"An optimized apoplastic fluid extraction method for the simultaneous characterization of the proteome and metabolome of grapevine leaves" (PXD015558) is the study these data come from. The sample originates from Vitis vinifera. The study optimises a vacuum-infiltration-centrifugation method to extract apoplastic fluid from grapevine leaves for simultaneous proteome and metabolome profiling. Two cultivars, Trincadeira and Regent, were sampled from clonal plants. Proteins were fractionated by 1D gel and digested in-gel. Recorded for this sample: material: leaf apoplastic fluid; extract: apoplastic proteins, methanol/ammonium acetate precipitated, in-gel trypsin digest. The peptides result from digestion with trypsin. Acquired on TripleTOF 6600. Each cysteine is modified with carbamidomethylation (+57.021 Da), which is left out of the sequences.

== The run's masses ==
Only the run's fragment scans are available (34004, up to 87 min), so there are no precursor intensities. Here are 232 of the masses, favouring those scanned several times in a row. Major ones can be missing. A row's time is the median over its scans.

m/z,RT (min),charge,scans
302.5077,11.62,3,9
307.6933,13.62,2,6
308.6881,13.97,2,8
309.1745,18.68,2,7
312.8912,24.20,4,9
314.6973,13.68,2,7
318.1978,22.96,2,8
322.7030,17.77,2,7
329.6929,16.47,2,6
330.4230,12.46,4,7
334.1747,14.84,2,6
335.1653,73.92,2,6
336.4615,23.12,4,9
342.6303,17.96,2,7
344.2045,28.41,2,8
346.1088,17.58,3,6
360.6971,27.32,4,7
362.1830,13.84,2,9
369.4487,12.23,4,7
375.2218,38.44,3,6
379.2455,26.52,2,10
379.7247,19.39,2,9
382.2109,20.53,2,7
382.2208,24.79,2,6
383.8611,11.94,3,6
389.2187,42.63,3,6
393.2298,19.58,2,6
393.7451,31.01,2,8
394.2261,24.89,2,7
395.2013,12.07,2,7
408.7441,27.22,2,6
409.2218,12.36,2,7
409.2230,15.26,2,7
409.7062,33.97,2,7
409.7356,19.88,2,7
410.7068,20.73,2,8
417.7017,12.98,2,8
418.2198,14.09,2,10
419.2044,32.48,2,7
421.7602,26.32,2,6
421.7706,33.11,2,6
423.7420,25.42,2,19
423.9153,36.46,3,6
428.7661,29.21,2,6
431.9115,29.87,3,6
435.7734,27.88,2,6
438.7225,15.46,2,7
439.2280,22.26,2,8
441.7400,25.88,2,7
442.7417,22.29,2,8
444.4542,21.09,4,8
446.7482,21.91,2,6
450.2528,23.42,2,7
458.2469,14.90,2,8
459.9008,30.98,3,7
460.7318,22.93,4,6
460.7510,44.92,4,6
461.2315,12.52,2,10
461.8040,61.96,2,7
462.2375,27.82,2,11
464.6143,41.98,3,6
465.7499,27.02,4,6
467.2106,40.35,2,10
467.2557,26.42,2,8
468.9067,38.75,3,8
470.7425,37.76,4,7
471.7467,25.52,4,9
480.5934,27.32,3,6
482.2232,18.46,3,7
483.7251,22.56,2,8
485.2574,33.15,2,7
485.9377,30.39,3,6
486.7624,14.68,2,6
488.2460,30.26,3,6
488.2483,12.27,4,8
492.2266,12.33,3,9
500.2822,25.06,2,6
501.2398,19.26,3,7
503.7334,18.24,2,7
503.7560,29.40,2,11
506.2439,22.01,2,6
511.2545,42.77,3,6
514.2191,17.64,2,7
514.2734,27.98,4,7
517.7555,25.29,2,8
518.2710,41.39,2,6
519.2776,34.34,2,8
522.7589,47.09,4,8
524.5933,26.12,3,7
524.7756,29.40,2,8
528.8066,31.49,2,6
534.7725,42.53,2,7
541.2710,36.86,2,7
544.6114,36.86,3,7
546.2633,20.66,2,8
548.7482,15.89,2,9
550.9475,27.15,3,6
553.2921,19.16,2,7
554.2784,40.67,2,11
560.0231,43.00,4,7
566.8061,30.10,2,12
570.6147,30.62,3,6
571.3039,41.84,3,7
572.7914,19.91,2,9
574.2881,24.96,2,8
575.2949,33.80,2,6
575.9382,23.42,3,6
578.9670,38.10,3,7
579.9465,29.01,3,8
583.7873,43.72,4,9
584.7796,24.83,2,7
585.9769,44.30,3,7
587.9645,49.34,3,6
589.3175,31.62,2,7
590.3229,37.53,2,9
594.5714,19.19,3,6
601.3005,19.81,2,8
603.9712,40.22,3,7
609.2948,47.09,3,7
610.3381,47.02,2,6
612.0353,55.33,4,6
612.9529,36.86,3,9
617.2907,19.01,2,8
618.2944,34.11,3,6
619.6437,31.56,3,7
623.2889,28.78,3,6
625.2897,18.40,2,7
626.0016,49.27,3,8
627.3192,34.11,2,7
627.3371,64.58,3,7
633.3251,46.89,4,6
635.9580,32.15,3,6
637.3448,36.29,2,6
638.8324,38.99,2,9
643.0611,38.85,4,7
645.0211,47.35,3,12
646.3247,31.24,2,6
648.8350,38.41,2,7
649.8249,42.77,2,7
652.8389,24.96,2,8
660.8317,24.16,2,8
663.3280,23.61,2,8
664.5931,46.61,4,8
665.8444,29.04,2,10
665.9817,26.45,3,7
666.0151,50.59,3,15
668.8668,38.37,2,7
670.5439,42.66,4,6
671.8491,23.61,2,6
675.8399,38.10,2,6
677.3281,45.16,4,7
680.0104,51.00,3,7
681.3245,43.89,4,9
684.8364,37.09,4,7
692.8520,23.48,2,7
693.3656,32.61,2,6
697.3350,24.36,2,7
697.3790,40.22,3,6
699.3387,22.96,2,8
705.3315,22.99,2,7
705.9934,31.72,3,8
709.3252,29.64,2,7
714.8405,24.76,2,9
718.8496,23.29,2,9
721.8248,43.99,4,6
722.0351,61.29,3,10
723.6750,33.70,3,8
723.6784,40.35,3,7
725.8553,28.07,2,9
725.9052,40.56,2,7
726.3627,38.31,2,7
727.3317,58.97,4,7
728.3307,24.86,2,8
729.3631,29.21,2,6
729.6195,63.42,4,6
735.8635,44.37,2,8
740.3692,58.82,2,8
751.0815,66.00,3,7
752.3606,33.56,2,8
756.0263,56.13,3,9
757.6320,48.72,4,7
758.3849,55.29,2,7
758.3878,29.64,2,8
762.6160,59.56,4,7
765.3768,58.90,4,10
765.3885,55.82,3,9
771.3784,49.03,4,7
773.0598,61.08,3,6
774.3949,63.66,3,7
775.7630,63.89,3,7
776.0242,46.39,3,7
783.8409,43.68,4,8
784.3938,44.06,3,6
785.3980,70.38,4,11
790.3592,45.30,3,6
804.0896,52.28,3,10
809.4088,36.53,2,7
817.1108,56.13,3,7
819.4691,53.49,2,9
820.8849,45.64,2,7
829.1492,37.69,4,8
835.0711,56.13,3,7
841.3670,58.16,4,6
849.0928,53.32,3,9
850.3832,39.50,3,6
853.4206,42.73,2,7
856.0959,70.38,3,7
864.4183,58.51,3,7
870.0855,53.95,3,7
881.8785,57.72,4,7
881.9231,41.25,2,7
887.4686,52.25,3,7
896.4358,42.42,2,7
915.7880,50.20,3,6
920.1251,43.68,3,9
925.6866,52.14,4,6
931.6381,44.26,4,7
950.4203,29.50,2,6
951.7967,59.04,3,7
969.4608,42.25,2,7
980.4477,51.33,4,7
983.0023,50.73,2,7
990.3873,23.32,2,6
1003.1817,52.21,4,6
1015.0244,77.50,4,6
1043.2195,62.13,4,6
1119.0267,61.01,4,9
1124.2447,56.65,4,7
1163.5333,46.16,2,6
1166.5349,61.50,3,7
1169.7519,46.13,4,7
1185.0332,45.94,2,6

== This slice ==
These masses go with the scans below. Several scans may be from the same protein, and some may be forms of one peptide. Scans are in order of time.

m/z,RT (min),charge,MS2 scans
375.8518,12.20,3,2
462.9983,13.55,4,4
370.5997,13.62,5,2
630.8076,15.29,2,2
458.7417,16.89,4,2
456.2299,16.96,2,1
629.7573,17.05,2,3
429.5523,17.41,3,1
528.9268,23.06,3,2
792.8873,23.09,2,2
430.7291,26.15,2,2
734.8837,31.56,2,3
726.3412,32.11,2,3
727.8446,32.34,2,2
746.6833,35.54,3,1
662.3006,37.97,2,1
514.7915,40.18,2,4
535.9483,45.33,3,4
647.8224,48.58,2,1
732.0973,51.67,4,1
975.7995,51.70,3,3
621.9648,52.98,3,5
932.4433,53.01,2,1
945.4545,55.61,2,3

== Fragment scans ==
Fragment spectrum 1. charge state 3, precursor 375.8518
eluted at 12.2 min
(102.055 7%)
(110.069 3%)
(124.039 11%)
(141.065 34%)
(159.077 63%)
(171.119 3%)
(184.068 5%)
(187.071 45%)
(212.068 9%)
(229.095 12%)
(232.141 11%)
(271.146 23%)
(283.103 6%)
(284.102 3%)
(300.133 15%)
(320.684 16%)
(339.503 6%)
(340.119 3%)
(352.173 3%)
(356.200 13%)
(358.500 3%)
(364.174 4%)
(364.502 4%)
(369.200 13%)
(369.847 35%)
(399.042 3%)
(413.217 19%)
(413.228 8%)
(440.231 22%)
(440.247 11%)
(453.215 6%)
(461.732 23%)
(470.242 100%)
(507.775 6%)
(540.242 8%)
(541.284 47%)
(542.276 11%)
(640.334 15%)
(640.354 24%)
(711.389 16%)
Possible peptides:
* GENNAVTAHGR, very high
From: Pectinesterase inhibitor domain-containing protein (VitviT2T_005909, A0ABY9BUJ5)
Peak labels:
| m/z | ion |
|---|---|
| 102.06 | imm. E |
| 110.07 | imm. H |
| 159.08 | a2 |
| 187.07 | b2 |
| 229.10 | internal-NN |
| 232.14 | y2 |
| 271.15 | y5²⁺ |
| 283.10 | b3-H2O |
| 300.13 | internal-NNA |
| 320.68 | y6²⁺ |
| 352.17 | y3-NH3 |
| 356.20 | y7²⁺ |
| 369.20 | y3 |
| 369.85 | precursor-H2O³⁺ |
| 413.22 | y8²⁺ |
| 440.23 | y4 |
| 461.73 | y9-NH3²⁺ |
| 470.24 | y9²⁺ |
| 541.28 | y5 |
| 640.35 | y6 |
| 711.39 | y7 |

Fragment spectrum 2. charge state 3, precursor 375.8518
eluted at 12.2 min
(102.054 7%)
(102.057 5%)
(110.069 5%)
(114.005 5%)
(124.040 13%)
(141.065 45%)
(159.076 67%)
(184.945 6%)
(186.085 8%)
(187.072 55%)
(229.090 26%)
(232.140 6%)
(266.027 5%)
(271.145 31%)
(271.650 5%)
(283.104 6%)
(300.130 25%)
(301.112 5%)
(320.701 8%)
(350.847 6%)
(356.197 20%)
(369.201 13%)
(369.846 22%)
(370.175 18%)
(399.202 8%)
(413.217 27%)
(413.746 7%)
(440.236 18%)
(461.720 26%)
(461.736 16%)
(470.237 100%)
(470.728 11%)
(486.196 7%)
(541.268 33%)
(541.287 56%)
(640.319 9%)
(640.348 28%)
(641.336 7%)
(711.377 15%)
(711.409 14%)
The same precursor as scan 1 and at about the same time. Shared peaks include scan 1's y4, y5, y5²⁺, y6, y7, y7²⁺, y8²⁺ and y9²⁺.
Possible peptides:
* GENNAVTAHGR, very high
From: Pectinesterase inhibitor domain-containing protein (VitviT2T_005909, A0ABY9BUJ5)
Peak labels:
| m/z | ion |
|---|---|
| 102.05 | imm. E |
| 110.07 | imm. H |
| 159.08 | a2 |
| 186.09 | internal-NA |
| 187.07 | b2 |
| 229.09 | internal-NN |
| 232.14 | y2 |
| 271.15 | y5²⁺ |
| 271.65 | y5²⁺ iso1 |
| 283.10 | b3-H2O |
| 300.13 | internal-NNA |
| 301.11 | b3 |
| 356.20 | y7²⁺ |
| 369.20 | y3 |
| 369.85 | precursor-H2O³⁺ |
| 370.18 | precursor-NH3³⁺ |
| 399.20 | internal-NNAV |
| 413.22 | y8²⁺ |
| 440.24 | y4 |
| 461.74 | y9-NH3²⁺ |
| 470.24 | y9²⁺ |
| 486.20 | b5 |
| 541.29 | y5 |
| 640.35 | y6 |
| 711.38 | y7 |

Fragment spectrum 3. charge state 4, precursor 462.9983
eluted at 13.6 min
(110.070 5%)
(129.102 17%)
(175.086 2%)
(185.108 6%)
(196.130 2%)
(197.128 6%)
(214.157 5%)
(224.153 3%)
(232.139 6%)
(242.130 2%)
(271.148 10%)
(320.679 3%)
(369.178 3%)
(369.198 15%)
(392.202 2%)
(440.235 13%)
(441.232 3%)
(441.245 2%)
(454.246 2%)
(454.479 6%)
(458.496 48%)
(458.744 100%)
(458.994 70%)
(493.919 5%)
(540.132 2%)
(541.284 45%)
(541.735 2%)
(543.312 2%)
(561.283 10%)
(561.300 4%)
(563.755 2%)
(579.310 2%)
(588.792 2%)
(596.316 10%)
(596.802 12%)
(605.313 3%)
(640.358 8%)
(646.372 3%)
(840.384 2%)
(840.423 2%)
Compared with scan 1, the neutral mass is about 723.43 Da heavier. The peaks in common include scan 1's y2, y3, y4, y5, y5²⁺, y6 and y6²⁺.
Possible peptides:
* QLKPEKGENNAVTAHGR, high
From: Pectinesterase inhibitor domain-containing protein (VitviT2T_005909, A0ABY9BUJ5)
Peak labels:
| m/z | ion |
|---|---|
| 110.07 | imm. H |
| 214.16 | a2 |
| 232.14 | y2 |
| 271.15 | y5²⁺ |
| 320.68 | y6²⁺ |
| 369.20 | y3 |
| 440.24 | y4 |
| 441.23 | y4 iso1 |
| 441.25 | y4 iso1 |
| 458.50 | precursor-H2O⁴⁺ |
| 458.74 | precursor-NH3⁴⁺ |
| 458.99 | precursor-NH3⁴⁺ iso1 |
| 493.92 | y14³⁺ |
| 541.28 | y5 |
| 561.28 | b10-NH3²⁺ |
| 579.31 | b5-NH3 |
| 596.32 | b11-H2O²⁺ |
| 596.80 | b11-NH3²⁺ |
| 605.31 | b11²⁺ |
| 640.36 | y6 |

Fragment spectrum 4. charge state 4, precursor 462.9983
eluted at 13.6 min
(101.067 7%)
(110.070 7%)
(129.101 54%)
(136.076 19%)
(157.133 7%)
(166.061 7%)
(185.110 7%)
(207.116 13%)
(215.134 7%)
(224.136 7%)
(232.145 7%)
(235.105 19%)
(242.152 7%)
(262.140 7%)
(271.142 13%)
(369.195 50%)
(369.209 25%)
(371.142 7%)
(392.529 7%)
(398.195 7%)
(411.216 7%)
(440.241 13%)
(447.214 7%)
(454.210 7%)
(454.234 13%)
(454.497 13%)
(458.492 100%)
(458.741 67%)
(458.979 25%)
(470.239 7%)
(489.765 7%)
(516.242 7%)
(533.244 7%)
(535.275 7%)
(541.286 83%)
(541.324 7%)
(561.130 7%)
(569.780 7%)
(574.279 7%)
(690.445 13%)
Same precursor as scan 3 and at about the same time. The peaks in common include scan 3's y2, y3, y4, y5 and y5²⁺.
Possible peptides:
* QLKPEKGENNAVTAHGR, high
From: Pectinesterase inhibitor domain-containing protein (VitviT2T_005909, A0ABY9BUJ5)
Peak labels:
| m/z | ion |
|---|---|
| 101.07 | a1 |
| 110.07 | imm. H |
| 185.11 | y3²⁺ |
| 224.14 | b2-H2O |
| 232.15 | y2 |
| 242.15 | b2 |
| 262.14 | y5-H2O²⁺ |
| 271.14 | y5²⁺ |
| 369.20 | y3 |
| 440.24 | y4 |
| 458.49 | precursor-H2O⁴⁺ |
| 458.74 | precursor-NH3⁴⁺ |
| 470.24 | y9²⁺ |
| 541.29 | y5 |
| 569.78 | b10²⁺ |

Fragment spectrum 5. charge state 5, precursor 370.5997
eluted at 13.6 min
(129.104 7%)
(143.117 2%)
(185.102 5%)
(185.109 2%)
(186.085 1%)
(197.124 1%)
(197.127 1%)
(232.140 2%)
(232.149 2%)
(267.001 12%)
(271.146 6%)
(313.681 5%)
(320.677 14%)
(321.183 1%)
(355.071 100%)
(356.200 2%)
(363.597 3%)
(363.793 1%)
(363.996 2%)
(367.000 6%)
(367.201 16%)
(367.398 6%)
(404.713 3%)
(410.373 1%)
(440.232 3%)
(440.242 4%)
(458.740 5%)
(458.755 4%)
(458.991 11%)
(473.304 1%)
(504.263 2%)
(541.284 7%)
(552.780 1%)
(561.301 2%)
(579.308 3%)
Same neutral mass as scan 3, at another charge and at about the same time. Recurring here: scan 3's y2, y4, y5, y5²⁺ and y6²⁺.
Possible peptides:
* QLKPEKGENNAVTAHGR, high
From: Pectinesterase inhibitor domain-containing protein (VitviT2T_005909, A0ABY9BUJ5)
Peak labels:
| m/z | ion |
|---|---|
| 185.10 | y3²⁺ |
| 232.14 | y2 |
| 271.15 | y5²⁺ |
| 320.68 | y6²⁺ |
| 321.18 | y6²⁺ iso1 |
| 356.20 | y7²⁺ |
| 367.00 | precursor-H2O⁵⁺ |
| 367.20 | precursor-NH3⁵⁺ |
| 367.40 | precursor-NH3⁵⁺ iso1 |
| 404.71 | y8-NH3²⁺ |
| 440.23 | y4 |
| 504.26 | b9-NH3²⁺ |
| 541.28 | y5 |
| 561.30 | b10-NH3²⁺ |
| 579.31 | b5-NH3 |

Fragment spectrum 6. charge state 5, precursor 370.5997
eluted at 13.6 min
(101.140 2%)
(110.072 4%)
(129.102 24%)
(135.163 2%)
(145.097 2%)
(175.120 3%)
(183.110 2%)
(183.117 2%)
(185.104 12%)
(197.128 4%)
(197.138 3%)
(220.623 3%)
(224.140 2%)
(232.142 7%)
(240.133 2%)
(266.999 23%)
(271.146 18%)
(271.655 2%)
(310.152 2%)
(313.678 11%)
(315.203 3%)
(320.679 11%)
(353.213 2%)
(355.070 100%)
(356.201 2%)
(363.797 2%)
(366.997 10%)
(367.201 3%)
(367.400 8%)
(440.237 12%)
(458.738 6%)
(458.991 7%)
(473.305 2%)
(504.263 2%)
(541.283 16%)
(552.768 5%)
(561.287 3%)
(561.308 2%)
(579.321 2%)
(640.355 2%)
Same precursor as scan 5 and at about the same time. Recurring here: that scan's y2, y3²⁺, y4, y5, y5²⁺, y6²⁺ and y7²⁺.
Possible peptides:
* QLKPEKGENNAVTAHGR, high
From: Pectinesterase inhibitor domain-containing protein (VitviT2T_005909, A0ABY9BUJ5)
Peak labels:
| m/z | ion |
|---|---|
| 110.07 | imm. H |
| 175.12 | y1 |
| 185.10 | y3²⁺ |
| 220.62 | y4²⁺ |
| 224.14 | b2-H2O |
| 232.14 | y2 |
| 271.15 | y5²⁺ |
| 310.15 | internal-TAH |
| 320.68 | y6²⁺ |
| 353.21 | b3-NH3 |
| 356.20 | y7²⁺ |
| 367.00 | precursor-H2O⁵⁺ |
| 367.20 | precursor-NH3⁵⁺ |
| 440.24 | y4 |
| 504.26 | b9-NH3²⁺ |
| 541.28 | y5 |
| 561.29 | b10-NH3²⁺ |
| 579.32 | b5-NH3 |
| 640.36 | y6 |

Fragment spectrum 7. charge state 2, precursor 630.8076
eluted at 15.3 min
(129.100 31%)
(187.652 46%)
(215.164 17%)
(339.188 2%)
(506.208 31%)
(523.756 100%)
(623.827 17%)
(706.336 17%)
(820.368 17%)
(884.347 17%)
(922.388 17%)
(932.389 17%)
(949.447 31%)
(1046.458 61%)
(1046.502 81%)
Possible peptides:
* TLPENTTNENK, high
From: ACB domain-containing protein (VitviT2T_002822, A0ABY9BK09)
Peak labels:
| m/z | ion |
|---|---|
| 129.10 | y1-H2O |
| 523.76 | y9²⁺ |
| 706.34 | y6 |
| 820.37 | y7 |
| 932.39 | y8-NH3 |
| 949.45 | y8 |
| 1046.46 | y9 |

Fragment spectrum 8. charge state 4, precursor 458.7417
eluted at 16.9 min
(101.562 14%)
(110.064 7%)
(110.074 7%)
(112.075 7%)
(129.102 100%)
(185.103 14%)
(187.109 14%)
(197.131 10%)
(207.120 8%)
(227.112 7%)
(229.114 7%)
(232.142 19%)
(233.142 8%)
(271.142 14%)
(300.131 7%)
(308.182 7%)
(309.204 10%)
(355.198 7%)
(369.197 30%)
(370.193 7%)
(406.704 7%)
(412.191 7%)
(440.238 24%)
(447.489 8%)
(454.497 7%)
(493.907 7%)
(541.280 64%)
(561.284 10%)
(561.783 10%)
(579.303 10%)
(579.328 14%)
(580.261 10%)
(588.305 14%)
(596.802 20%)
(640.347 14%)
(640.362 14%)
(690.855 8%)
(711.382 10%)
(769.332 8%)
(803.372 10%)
Against scan 5, the neutral mass is about 17.02 Da lighter. The peaks in common include that scan's y2, y3²⁺, y4, y5 and y5²⁺.
Possible peptides:
* (-17.03)-QLKPEKGENNAVTAHGR, very high
From: Pectinesterase inhibitor domain-containing protein (VitviT2T_005909, A0ABY9BUJ5)
Peak labels:
| m/z | ion |
|---|---|
| 185.10 | y3²⁺ |
| 197.13 | a2 |
| 207.12 | b2-H2O |
| 232.14 | y2 |
| 233.14 | y2 iso1 |
| 271.14 | y5²⁺ |
| 300.13 | internal-NNA |
| 355.20 | internal-KPE |
| 369.20 | y3 |
| 440.24 | y4 |
| 454.50 | precursor-NH3⁴⁺ |
| 493.91 | y14³⁺ |
| 541.28 | y5 |
| 561.28 | b10²⁺ |
| 561.78 | b10²⁺ iso1 |
| 579.30 | b5 |
| 588.31 | b11-NH3²⁺ |
| 596.80 | b11²⁺ |
| 640.35 | y6 |
| 711.38 | y7 |

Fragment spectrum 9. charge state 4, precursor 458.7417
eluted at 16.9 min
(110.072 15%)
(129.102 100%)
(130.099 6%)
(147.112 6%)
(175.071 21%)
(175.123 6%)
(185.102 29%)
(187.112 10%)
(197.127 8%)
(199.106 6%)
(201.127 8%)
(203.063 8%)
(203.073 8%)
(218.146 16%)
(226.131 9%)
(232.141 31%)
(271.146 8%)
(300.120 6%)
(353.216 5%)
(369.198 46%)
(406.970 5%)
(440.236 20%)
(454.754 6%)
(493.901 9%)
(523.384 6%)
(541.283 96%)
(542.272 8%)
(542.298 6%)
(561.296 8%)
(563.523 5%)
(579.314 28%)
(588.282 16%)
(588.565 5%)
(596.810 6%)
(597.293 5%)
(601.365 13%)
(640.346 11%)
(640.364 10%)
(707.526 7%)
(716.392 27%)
The same precursor as scan 8 and at about the same time. The peaks in common include that scan's b11²⁺, y2, y3, y3²⁺, y4, y5, y5²⁺ and y6.
Possible peptides:
* (-17.03)-QLKPEKGENNAVTAHGR, very high
From: Pectinesterase inhibitor domain-containing protein (VitviT2T_005909, A0ABY9BUJ5)
Peak labels:
| m/z | ion |
|---|---|
| 110.07 | imm. H |
| 175.12 | y1 |
| 185.10 | y3²⁺ |
| 197.13 | a2 |
| 201.13 | internal-VT |
| 232.14 | y2 |
| 271.15 | y5²⁺ |
| 353.22 | b3 |
| 369.20 | y3 |
| 440.24 | y4 |
| 541.28 | y5 |
| 579.31 | b5 |
| 588.28 | b11-NH3²⁺ |
| 596.81 | b11²⁺ |
| 640.35 | y6 |

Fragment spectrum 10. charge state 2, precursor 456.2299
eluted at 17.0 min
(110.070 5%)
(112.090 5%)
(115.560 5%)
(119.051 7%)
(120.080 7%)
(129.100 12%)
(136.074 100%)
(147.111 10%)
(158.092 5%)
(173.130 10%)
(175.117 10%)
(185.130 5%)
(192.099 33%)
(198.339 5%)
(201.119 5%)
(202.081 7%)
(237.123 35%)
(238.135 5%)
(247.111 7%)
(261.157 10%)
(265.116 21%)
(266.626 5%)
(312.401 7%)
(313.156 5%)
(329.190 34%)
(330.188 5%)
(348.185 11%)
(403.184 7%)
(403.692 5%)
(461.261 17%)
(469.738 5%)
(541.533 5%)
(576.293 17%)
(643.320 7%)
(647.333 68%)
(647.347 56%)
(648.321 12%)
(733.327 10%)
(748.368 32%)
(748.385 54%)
Possible peptides:
* YTADISNK, very high
From: Putative 6-phosphogluconolactonase 4, chloroplastic (OsI_031067_0, A0A438BUI6)
Peak labels:
| m/z | ion |
|---|---|
| 129.10 | y1-H2O |
| 136.07 | imm. Y |
| 147.11 | y1 |
| 173.13 | internal-IS-CO |
| 201.12 | internal-IS |
| 202.08 | internal-SN |
| 237.12 | a2 |
| 247.11 | b2-H2O |
| 261.16 | y2 |
| 265.12 | b2 |
| 348.19 | y3 |
| 461.26 | y4 |
| 576.29 | y5 |
| 647.33 | y6 |
| 748.39 | y7 |

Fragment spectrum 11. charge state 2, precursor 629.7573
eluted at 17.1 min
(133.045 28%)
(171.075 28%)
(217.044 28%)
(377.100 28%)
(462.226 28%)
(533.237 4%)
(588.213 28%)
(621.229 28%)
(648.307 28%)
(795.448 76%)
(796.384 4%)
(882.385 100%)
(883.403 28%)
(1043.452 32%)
Possible peptides:
* TDCSFDASGNGK, moderate
From: Thaumatin-like protein (VitviT2T_002051, A0ABY9BHF0), if the peptide is right
Peak labels:
| m/z | ion |
|---|---|
| 133.05 | imm. C(cam) |
| 377.10 | b3 |
| 462.23 | y5 |
| 621.23 | precursor-NH3²⁺ |
| 648.31 | y7 |
| 882.39 | y9 |
| 883.40 | y9 iso1 |

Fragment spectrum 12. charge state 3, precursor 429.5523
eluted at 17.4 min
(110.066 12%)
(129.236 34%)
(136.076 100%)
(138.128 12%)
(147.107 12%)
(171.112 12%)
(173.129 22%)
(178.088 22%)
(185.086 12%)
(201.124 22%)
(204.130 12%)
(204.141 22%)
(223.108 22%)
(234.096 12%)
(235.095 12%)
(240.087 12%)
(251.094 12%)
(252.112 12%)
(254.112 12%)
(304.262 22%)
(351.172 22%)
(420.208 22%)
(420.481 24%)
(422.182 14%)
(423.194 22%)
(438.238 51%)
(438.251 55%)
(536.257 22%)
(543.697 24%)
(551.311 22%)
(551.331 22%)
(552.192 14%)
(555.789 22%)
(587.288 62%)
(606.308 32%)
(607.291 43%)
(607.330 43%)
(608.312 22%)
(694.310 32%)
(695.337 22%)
Possible peptides:
* ISSTM(+15.99)EALPHGK, very high
From: Pectinesterase inhibitor domain-containing protein (VitviT2T_005909, A0ABY9BUJ5)
Peak labels:
| m/z | ion |
|---|---|
| 147.11 | y1 |
| 173.13 | a2 |
| 201.12 | b2 |
| 204.13 | y2 |
| 438.25 | y4 |
| 536.26 | b5 |
| 551.33 | y5 |
| 587.29 | y11²⁺ |

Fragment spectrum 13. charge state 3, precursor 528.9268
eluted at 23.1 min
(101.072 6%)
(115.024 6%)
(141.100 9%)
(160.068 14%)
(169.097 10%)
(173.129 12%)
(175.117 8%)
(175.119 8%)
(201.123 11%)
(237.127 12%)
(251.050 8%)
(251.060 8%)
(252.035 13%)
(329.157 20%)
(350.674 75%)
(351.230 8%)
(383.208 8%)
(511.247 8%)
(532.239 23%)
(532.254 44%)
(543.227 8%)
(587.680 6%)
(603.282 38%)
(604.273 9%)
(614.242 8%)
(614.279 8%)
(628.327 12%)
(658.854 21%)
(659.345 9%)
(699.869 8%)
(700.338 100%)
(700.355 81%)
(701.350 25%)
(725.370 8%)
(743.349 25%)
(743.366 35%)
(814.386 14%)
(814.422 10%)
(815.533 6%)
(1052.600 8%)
Possible peptides:
* TVQEAVDAAPANAGDR, very high
From: Pectinesterase inhibitor domain-containing protein (VitviT2T_005909, A0ABY9BUJ5)
Peak labels:
| m/z | ion |
|---|---|
| 101.07 | imm. Q |
| 141.10 | internal-AP-CO |
| 169.10 | internal-AP |
| 173.13 | a2 |
| 175.12 | y1 |
| 201.12 | b2 |
| 329.16 | y3-H2O |
| 350.67 | y7²⁺ |
| 511.25 | b5-H2O |
| 532.25 | y5 |
| 603.28 | y6 |
| 628.33 | b6 |
| 700.34 | y7 |
| 701.35 | y7 iso1 |
| 743.35 | b7 |
| 814.39 | b8 |

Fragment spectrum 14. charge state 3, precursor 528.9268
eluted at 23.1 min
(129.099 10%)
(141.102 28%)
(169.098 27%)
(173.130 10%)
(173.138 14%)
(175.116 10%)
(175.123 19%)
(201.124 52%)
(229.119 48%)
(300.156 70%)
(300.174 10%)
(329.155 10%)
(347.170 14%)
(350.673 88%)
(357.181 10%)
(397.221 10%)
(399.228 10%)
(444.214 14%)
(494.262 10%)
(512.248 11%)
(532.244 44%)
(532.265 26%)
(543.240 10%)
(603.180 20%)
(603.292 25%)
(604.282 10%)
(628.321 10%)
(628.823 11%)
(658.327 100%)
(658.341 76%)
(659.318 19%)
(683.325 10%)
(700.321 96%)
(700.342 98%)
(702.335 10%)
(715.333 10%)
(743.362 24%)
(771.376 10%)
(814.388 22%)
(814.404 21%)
Same precursor as scan 13 and at about the same time. Shared peaks include that scan's b6, b7, b8, y1, y5, y6, y7 and y7²⁺.
Possible peptides:
* TVQEAVDAAPANAGDR, very high
From: Pectinesterase inhibitor domain-containing protein (VitviT2T_005909, A0ABY9BUJ5)
Peak labels:
| m/z | ion |
|---|---|
| 173.13 | a2 |
| 175.12 | y1 |
| 201.12 | b2 |
| 300.16 | internal-EAV |
| 329.16 | y3-H2O |
| 347.17 | y3 |
| 350.67 | y7²⁺ |
| 357.18 | internal-VQE |
| 512.25 | b5-NH3 |
| 532.24 | y5 |
| 603.29 | y6 |
| 628.32 | b6 |
| 683.33 | y7-NH3 |
| 700.34 | y7 |
| 743.36 | b7 |
| 771.38 | y8 |
| 814.39 | b8 |

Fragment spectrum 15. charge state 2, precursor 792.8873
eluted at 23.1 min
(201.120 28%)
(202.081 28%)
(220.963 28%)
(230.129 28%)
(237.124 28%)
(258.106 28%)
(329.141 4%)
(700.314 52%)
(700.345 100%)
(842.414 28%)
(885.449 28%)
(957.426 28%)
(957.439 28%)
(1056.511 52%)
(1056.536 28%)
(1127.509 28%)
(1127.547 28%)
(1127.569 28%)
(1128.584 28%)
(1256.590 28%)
Possible peptides:
* TVQEAVDAAPANAGDR, high
From: Pectinesterase inhibitor domain-containing protein (VitviT2T_005909, A0ABY9BUJ5)
Peak labels:
| m/z | ion |
|---|---|
| 258.11 | internal-QE |
| 329.14 | internal-QEA |
| 700.35 | y7 |
| 842.41 | y9 |
| 957.44 | y10 |
| 1056.51 | y11 |
| 1127.55 | y12 |
| 1256.59 | y13 |

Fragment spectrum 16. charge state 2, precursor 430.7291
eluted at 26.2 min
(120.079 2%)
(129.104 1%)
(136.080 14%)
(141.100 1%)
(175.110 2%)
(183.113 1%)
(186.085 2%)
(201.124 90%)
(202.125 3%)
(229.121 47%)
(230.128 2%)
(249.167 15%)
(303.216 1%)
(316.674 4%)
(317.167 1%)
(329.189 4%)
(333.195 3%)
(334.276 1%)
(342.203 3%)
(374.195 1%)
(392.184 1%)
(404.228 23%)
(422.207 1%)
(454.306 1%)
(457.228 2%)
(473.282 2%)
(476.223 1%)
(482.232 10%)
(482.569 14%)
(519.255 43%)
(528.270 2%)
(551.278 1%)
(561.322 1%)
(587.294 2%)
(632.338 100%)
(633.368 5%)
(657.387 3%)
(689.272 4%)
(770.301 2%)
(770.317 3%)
Possible peptides:
* DILDASAR, high
From: Pectinesterase inhibitor domain-containing protein (VitviT2T_005909, A0ABY9BUJ5)
Peak labels:
| m/z | ion |
|---|---|
| 201.12 | a2 |
| 202.13 | a2 iso1 |
| 229.12 | b2 |
| 230.13 | b2 iso1 |
| 316.67 | y6²⁺ |
| 333.20 | y3 |
| 342.20 | b3 |
| 404.23 | y4 |
| 422.21 | precursor-NH3²⁺ |
| 457.23 | b4 |
| 519.26 | y5 |
| 528.27 | b5 |
| 632.34 | y6 |

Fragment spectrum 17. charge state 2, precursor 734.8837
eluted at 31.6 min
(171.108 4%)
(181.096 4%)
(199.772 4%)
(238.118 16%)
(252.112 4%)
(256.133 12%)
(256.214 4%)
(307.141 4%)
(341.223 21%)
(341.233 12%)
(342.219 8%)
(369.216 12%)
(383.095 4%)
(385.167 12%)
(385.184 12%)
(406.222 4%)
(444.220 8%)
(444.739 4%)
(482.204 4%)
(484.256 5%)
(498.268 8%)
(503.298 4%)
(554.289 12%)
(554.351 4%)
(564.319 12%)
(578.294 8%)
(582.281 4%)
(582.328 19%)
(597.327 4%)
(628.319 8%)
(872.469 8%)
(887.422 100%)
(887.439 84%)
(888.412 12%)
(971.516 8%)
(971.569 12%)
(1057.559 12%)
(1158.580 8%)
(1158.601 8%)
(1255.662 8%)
Possible peptides:
* GGVPTGLPPDATVCK, high
From: Pectinesterase inhibitor domain-containing protein (VitviT2T_005909, A0ABY9BUJ5)
Peak labels:
| m/z | ion |
|---|---|
| 238.12 | internal-PTG-H2O |
| 256.13 | internal-PTG |
| 307.14 | y2 |
| 369.22 | internal-PTGL |
| 385.17 | internal-PDAT |
| 406.22 | y3 |
| 444.22 | y8²⁺ |
| 564.32 | b7-H2O |
| 578.29 | y5 |
| 582.33 | b7 |
| 628.32 | y12²⁺ |
| 887.42 | y8 |
| 888.41 | y8 iso1 |
| 1057.56 | y10 |
| 1158.58 | y11 |
| 1255.66 | y12 |

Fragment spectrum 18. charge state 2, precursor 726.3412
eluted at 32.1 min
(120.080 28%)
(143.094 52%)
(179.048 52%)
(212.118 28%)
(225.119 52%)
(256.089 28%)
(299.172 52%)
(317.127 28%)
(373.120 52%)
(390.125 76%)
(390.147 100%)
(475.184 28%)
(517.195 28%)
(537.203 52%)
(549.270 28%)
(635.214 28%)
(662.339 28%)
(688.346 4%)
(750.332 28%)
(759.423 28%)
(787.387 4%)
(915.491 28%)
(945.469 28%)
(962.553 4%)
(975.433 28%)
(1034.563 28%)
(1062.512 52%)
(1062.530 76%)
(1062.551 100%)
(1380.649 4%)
Possible peptides:
* KIASACGVQFPNC, high
From: Putative non-specific lipid-transfer protein AKCS9 (NLTP_6, A0A438GZ57)
Peak labels:
| m/z | ion |
|---|---|
| 120.08 | imm. F |
| 179.05 | y1 |
| 317.13 | internal-CGV |
| 373.12 | y3-NH3 |
| 390.15 | y3 |
| 537.20 | y4 |
| 688.35 | b7 |
| 759.42 | a8 |
| 787.39 | b8 |
| 915.49 | b9 |
| 1062.53 | b10 |

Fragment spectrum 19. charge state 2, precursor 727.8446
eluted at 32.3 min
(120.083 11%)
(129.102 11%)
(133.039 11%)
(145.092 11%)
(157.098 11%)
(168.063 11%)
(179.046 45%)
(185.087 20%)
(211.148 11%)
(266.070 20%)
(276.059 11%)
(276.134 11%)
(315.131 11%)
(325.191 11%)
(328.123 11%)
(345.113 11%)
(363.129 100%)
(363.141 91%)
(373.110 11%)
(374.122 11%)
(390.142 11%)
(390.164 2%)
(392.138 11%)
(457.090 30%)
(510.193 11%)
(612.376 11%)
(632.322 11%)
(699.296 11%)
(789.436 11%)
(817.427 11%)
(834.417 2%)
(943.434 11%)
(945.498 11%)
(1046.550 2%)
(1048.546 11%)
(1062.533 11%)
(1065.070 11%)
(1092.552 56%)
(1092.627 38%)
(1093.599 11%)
Possible peptides:
* KIASTCGVQFPSC, high
From: a variant or close relative of Putative non-specific lipid-transfer protein AKCS9 (NLTP_6, A0A438GZ57)
Peak labels:
| m/z | ion |
|---|---|
| 120.08 | imm. F |
| 133.04 | imm. C(cam) |
| 179.05 | y1 |
| 266.07 | y2 |
| 345.11 | y3-H2O |
| 363.13 | y3 |
| 510.19 | y4 |
| 817.43 | b8 |
| 945.50 | b9 |
| 1092.55 | b10 |

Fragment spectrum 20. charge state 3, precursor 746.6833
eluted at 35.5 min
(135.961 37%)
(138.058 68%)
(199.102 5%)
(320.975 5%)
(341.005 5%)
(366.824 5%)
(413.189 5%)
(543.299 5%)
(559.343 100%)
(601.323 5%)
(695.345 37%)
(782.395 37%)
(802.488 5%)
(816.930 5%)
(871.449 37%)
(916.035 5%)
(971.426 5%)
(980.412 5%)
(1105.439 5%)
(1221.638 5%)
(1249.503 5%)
Possible peptides: no reliable match

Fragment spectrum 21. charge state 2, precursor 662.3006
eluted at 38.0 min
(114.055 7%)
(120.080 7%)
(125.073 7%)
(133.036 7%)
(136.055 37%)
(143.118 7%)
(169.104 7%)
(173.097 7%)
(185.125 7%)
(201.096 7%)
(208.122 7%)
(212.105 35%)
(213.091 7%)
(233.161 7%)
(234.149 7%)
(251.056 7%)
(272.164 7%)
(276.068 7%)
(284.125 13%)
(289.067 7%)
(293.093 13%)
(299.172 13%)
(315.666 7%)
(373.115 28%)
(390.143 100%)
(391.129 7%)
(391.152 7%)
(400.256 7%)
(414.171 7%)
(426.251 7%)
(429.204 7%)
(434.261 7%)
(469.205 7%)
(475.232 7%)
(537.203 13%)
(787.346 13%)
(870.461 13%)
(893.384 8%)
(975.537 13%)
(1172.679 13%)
Possible peptides:
* IASACGVQFPNC, high
From: Putative non-specific lipid-transfer protein AKCS9 (NLTP_6, A0A438GZ57)
Peak labels:
| m/z | ion |
|---|---|
| 120.08 | imm. F |
| 185.13 | b2 |
| 272.16 | b3 |
| 276.07 | y2-NH3 |
| 293.09 | y2 |
| 373.12 | y3-NH3 |
| 390.14 | y3 |
| 391.15 | y3 iso1 |
| 537.20 | y4 |
| 787.35 | b8 |

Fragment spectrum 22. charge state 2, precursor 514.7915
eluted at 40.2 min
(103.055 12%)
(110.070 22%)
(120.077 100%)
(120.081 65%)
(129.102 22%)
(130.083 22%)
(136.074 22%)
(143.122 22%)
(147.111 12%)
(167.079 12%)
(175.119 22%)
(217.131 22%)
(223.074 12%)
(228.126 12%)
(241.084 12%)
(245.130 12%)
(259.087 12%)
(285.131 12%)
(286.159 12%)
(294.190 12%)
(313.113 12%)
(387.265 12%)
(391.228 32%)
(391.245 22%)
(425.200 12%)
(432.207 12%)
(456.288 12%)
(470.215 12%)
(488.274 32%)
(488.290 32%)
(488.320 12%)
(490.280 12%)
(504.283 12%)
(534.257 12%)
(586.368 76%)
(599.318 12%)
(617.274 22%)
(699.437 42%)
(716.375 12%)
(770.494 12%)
Possible peptides: no peptide assigned

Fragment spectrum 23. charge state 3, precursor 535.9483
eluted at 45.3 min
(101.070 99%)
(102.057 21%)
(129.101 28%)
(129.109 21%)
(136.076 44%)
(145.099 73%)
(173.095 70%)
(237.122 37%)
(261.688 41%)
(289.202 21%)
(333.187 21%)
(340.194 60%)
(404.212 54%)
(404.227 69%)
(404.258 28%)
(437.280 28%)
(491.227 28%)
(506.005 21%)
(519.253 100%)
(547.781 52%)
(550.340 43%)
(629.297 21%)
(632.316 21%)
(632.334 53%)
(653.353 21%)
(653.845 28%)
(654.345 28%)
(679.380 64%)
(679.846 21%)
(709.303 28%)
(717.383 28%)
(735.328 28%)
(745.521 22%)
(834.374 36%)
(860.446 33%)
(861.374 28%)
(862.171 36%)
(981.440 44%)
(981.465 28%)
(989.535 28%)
Compared with scan 16, this peptide measures about 745.38 Da heavier. The peaks in common include scan 16's y3, y4, y5 and y6.
Possible peptides:
* TAQSMVKDILDASAR, very high
From: Pectinesterase inhibitor domain-containing protein (VitviT2T_005909, A0ABY9BUJ5)
Peak labels:
| m/z | ion |
|---|---|
| 101.07 | imm. Q |
| 145.10 | a2 |
| 173.10 | b2 |
| 333.19 | y3 |
| 404.23 | y4 |
| 519.25 | y5 |
| 632.33 | y6 |
| 653.35 | y12²⁺ |
| 653.85 | y12²⁺ iso1 |
| 654.35 | y12²⁺ iso2 |
| 717.38 | y13²⁺ |
| 860.45 | y8 |

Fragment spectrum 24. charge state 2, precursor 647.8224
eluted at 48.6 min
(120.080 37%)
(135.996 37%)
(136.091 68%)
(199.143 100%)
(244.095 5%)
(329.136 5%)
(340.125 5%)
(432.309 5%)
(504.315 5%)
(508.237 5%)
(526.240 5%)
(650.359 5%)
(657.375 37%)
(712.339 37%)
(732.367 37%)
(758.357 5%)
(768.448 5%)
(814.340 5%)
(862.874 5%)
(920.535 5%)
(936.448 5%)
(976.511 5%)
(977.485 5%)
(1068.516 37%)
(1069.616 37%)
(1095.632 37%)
Possible peptides: no reliable match

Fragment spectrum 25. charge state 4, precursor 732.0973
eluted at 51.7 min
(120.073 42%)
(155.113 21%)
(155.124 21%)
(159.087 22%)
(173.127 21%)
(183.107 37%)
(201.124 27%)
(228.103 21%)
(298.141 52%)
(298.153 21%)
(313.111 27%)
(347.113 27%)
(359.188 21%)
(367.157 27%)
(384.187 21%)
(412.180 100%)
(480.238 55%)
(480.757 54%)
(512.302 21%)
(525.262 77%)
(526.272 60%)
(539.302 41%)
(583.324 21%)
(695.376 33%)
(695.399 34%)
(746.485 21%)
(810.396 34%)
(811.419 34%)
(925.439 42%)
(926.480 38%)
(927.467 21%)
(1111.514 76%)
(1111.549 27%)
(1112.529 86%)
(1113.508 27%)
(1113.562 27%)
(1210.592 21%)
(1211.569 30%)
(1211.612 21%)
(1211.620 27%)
Possible peptides:
* SGSDLSVIENCEFLGNQDTLYAHSLR, low
From: Pectinesterase inhibitor domain-containing protein (VitviT2T_005909, A0ABY9BUJ5), if the peptide is right
Peak labels:
| m/z | ion |
|---|---|
| 347.11 | b4 |
| 359.19 | y9³⁺ |
| 480.76 | y8²⁺ |
| 512.30 | y4 |
| 583.32 | y5 |

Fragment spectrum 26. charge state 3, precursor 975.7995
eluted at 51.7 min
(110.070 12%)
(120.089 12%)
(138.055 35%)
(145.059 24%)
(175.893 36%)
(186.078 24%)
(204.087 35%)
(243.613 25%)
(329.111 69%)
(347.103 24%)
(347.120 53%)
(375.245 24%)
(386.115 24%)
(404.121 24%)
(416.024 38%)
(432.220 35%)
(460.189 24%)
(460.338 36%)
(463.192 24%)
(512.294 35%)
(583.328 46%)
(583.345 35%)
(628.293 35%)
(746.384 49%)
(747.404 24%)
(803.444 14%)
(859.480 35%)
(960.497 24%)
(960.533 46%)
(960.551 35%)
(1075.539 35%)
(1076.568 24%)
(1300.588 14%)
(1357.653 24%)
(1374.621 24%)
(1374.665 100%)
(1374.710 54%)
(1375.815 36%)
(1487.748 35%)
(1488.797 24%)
Possible peptides:
* SGSDLSVIENCEFLGNQDTLYAHSLR, high
From: Pectinesterase inhibitor domain-containing protein (VitviT2T_005909, A0ABY9BUJ5)
Peak labels:
| m/z | ion |
|---|---|
| 110.07 | imm. H |
| 145.06 | b2 |
| 329.11 | b4-H2O |
| 347.12 | b4 |
| 375.25 | y3 |
| 386.12 | internal-ENC-H2O |
| 404.12 | internal-ENC |
| 432.22 | internal-FLGN |
| 460.19 | b5 |
| 512.29 | y4 |
| 583.33 | y5 |
| 628.29 | b7-H2O |
| 746.38 | y6 |
| 859.48 | y7 |
| 960.53 | y8 |
| 1075.54 | y9 |
| 1300.59 | y11-NH3 |
| 1357.65 | y12-NH3 |
| 1374.67 | y12 |
| 1487.75 | y13 |

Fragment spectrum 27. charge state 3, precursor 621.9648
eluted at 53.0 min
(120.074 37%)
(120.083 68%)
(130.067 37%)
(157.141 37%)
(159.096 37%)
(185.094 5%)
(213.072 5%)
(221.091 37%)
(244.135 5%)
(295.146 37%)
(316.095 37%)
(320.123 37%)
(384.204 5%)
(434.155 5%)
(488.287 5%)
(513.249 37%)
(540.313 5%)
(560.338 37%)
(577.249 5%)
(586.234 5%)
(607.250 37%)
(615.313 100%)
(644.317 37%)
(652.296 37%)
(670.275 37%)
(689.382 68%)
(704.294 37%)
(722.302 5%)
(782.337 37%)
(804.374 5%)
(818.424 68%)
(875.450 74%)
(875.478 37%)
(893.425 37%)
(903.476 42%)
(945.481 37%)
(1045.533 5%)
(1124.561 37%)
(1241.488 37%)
Possible peptides:
* DGFWEPSGLGEESGLGVK, high
From: Pectinesterase inhibitor domain-containing protein (VitviT2T_005909, A0ABY9BUJ5)
Peak labels:
| m/z | ion |
|---|---|
| 120.08 | imm. F |
| 320.12 | b3 |
| 560.34 | y6 |
| 689.38 | y7 |
| 818.42 | y8 |
| 875.45 | y9 |

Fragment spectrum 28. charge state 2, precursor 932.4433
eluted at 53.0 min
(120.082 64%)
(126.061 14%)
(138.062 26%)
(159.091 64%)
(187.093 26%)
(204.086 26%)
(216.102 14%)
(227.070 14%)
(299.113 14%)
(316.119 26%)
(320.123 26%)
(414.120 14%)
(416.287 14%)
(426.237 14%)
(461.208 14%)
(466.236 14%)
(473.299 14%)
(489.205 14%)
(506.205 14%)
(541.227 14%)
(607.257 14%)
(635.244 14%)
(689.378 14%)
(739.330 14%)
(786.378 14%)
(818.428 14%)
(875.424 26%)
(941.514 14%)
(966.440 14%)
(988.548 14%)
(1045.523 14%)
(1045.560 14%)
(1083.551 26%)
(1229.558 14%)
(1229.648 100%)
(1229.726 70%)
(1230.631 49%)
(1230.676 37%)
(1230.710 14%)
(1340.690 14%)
Same neutral mass as scan 27, in a different charge state and at about the same time. Shared peaks include that scan's b3, y7 and y8.
Possible peptides:
* DGFWEPSGLGEESGLGVK, very high
From: Pectinesterase inhibitor domain-containing protein (VitviT2T_005909, A0ABY9BUJ5)
Peak labels:
| m/z | ion |
|---|---|
| 120.08 | imm. F |
| 159.09 | imm. W |
| 316.12 | internal-GEE |
| 320.12 | b3 |
| 416.29 | y4 |
| 473.30 | y5 |
| 506.21 | b4 |
| 607.26 | a5 |
| 635.24 | b5 |
| 689.38 | y7 |
| 818.43 | y8 |
| 875.42 | y9 |
| 988.55 | y10 |
| 1045.56 | y11 |
| 1229.65 | y13 |
| 1230.63 | y13 iso1 |
| 1340.69 | y14-H2O |

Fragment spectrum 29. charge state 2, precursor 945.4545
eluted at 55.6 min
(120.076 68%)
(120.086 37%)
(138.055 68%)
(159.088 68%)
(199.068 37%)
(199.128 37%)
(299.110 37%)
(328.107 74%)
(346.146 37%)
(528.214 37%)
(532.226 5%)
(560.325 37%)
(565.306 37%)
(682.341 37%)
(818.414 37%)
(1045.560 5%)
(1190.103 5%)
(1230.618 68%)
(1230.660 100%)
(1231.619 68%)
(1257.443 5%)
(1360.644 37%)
Possible peptides:
* (+26.02)-DGFWEPSGLGEESGLGVK, low
From: Pectinesterase inhibitor domain-containing protein (VitviT2T_005909, A0ABY9BUJ5), if the peptide is right
Peak labels:
| m/z | ion |
|---|---|
| 199.07 | b2 |
| 346.15 | b3 |
| 532.23 | b4 |
| 560.33 | y6 |
| 818.41 | y8 |
| 1045.56 | y11 |

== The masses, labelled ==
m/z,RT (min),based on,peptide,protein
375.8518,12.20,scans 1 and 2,GENNAVTAHGR,Pectinesterase inhibitor domain-containing protein (A0ABY9BUJ5)
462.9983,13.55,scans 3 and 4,QLKPEKGENNAVTAHGR,Pectinesterase inhibitor domain-containing protein (A0ABY9BUJ5)
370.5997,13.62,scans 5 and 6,QLKPEKGENNAVTAHGR,Pectinesterase inhibitor domain-containing protein (A0ABY9BUJ5)
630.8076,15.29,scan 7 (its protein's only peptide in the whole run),TLPENTTNENK,ACB domain-containing protein (A0ABY9BK09) (rests on one peptide)
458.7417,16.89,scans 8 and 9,(-17.03)-QLKPEKGENNAVTAHGR,Pectinesterase inhibitor domain-containing protein (A0ABY9BUJ5)
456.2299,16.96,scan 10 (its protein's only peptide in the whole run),YTADISNK,"Putative 6-phosphogluconolactonase 4, chloroplastic (A0A438BUI6) (rests on one peptide)"
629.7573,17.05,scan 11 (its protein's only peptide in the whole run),TDCSFDASGNGK (uncertain),"Thaumatin-like protein (A0ABY9BHF0), if the peptide is right (rests on one peptide)"
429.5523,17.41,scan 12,ISSTM(+15.99)EALPHGK,Pectinesterase inhibitor domain-containing protein (A0ABY9BUJ5)
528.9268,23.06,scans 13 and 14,TVQEAVDAAPANAGDR,Pectinesterase inhibitor domain-containing protein (A0ABY9BUJ5)
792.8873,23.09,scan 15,TVQEAVDAAPANAGDR,Pectinesterase inhibitor domain-containing protein (A0ABY9BUJ5)
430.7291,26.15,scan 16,DILDASAR,Pectinesterase inhibitor domain-containing protein (A0ABY9BUJ5)
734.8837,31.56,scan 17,GGVPTGLPPDATVCK,Pectinesterase inhibitor domain-containing protein (A0ABY9BUJ5)
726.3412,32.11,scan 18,KIASACGVQFPNC,Putative non-specific lipid-transfer protein AKCS9 (A0A438GZ57)
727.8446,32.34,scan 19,KIASTCGVQFPSC,a variant or close relative of Putative non-specific lipid-transfer protein AKCS9 (A0A438GZ57)
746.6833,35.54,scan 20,unlabelled,-
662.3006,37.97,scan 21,IASACGVQFPNC,Putative non-specific lipid-transfer protein AKCS9 (A0A438GZ57)
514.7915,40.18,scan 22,unlabelled,-
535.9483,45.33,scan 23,TAQSMVKDILDASAR,Pectinesterase inhibitor domain-containing protein (A0ABY9BUJ5)
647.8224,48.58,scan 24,unlabelled,-
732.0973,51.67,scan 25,SGSDLSVIENCEFLGNQDTLYAHSLR (uncertain),"Pectinesterase inhibitor domain-containing protein (A0ABY9BUJ5), if the peptide is right"
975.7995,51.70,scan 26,SGSDLSVIENCEFLGNQDTLYAHSLR,Pectinesterase inhibitor domain-containing protein (A0ABY9BUJ5)
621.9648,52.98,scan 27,DGFWEPSGLGEESGLGVK,Pectinesterase inhibitor domain-containing protein (A0ABY9BUJ5)
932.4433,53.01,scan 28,DGFWEPSGLGEESGLGVK,Pectinesterase inhibitor domain-containing protein (A0ABY9BUJ5)
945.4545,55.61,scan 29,(+26.02)-DGFWEPSGLGEESGLGVK (only a guess),"Pectinesterase inhibitor domain-containing protein (A0ABY9BUJ5), if the peptide is right"

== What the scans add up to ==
- Scans 1, 2, 3, 4, 5, 6, 8, 9, 12, 13, 14, 15, 16, 17, 23, 26, 27 and 28: 9 peptides of Pectinesterase inhibitor domain-containing protein (VitviT2T_005909, A0ABY9BUJ5). These scans cover residues 741-755, 777-788, 861-893, 901-916, 1001-1026 and 1060-1076 of its 1199 residues. Scans 25 and 29 may belong here too.
- Scans 18, 19 and 21: 3 peptides of Putative non-specific lipid-transfer protein AKCS9 (NLTP_6, A0A438GZ57) or of its close relatives.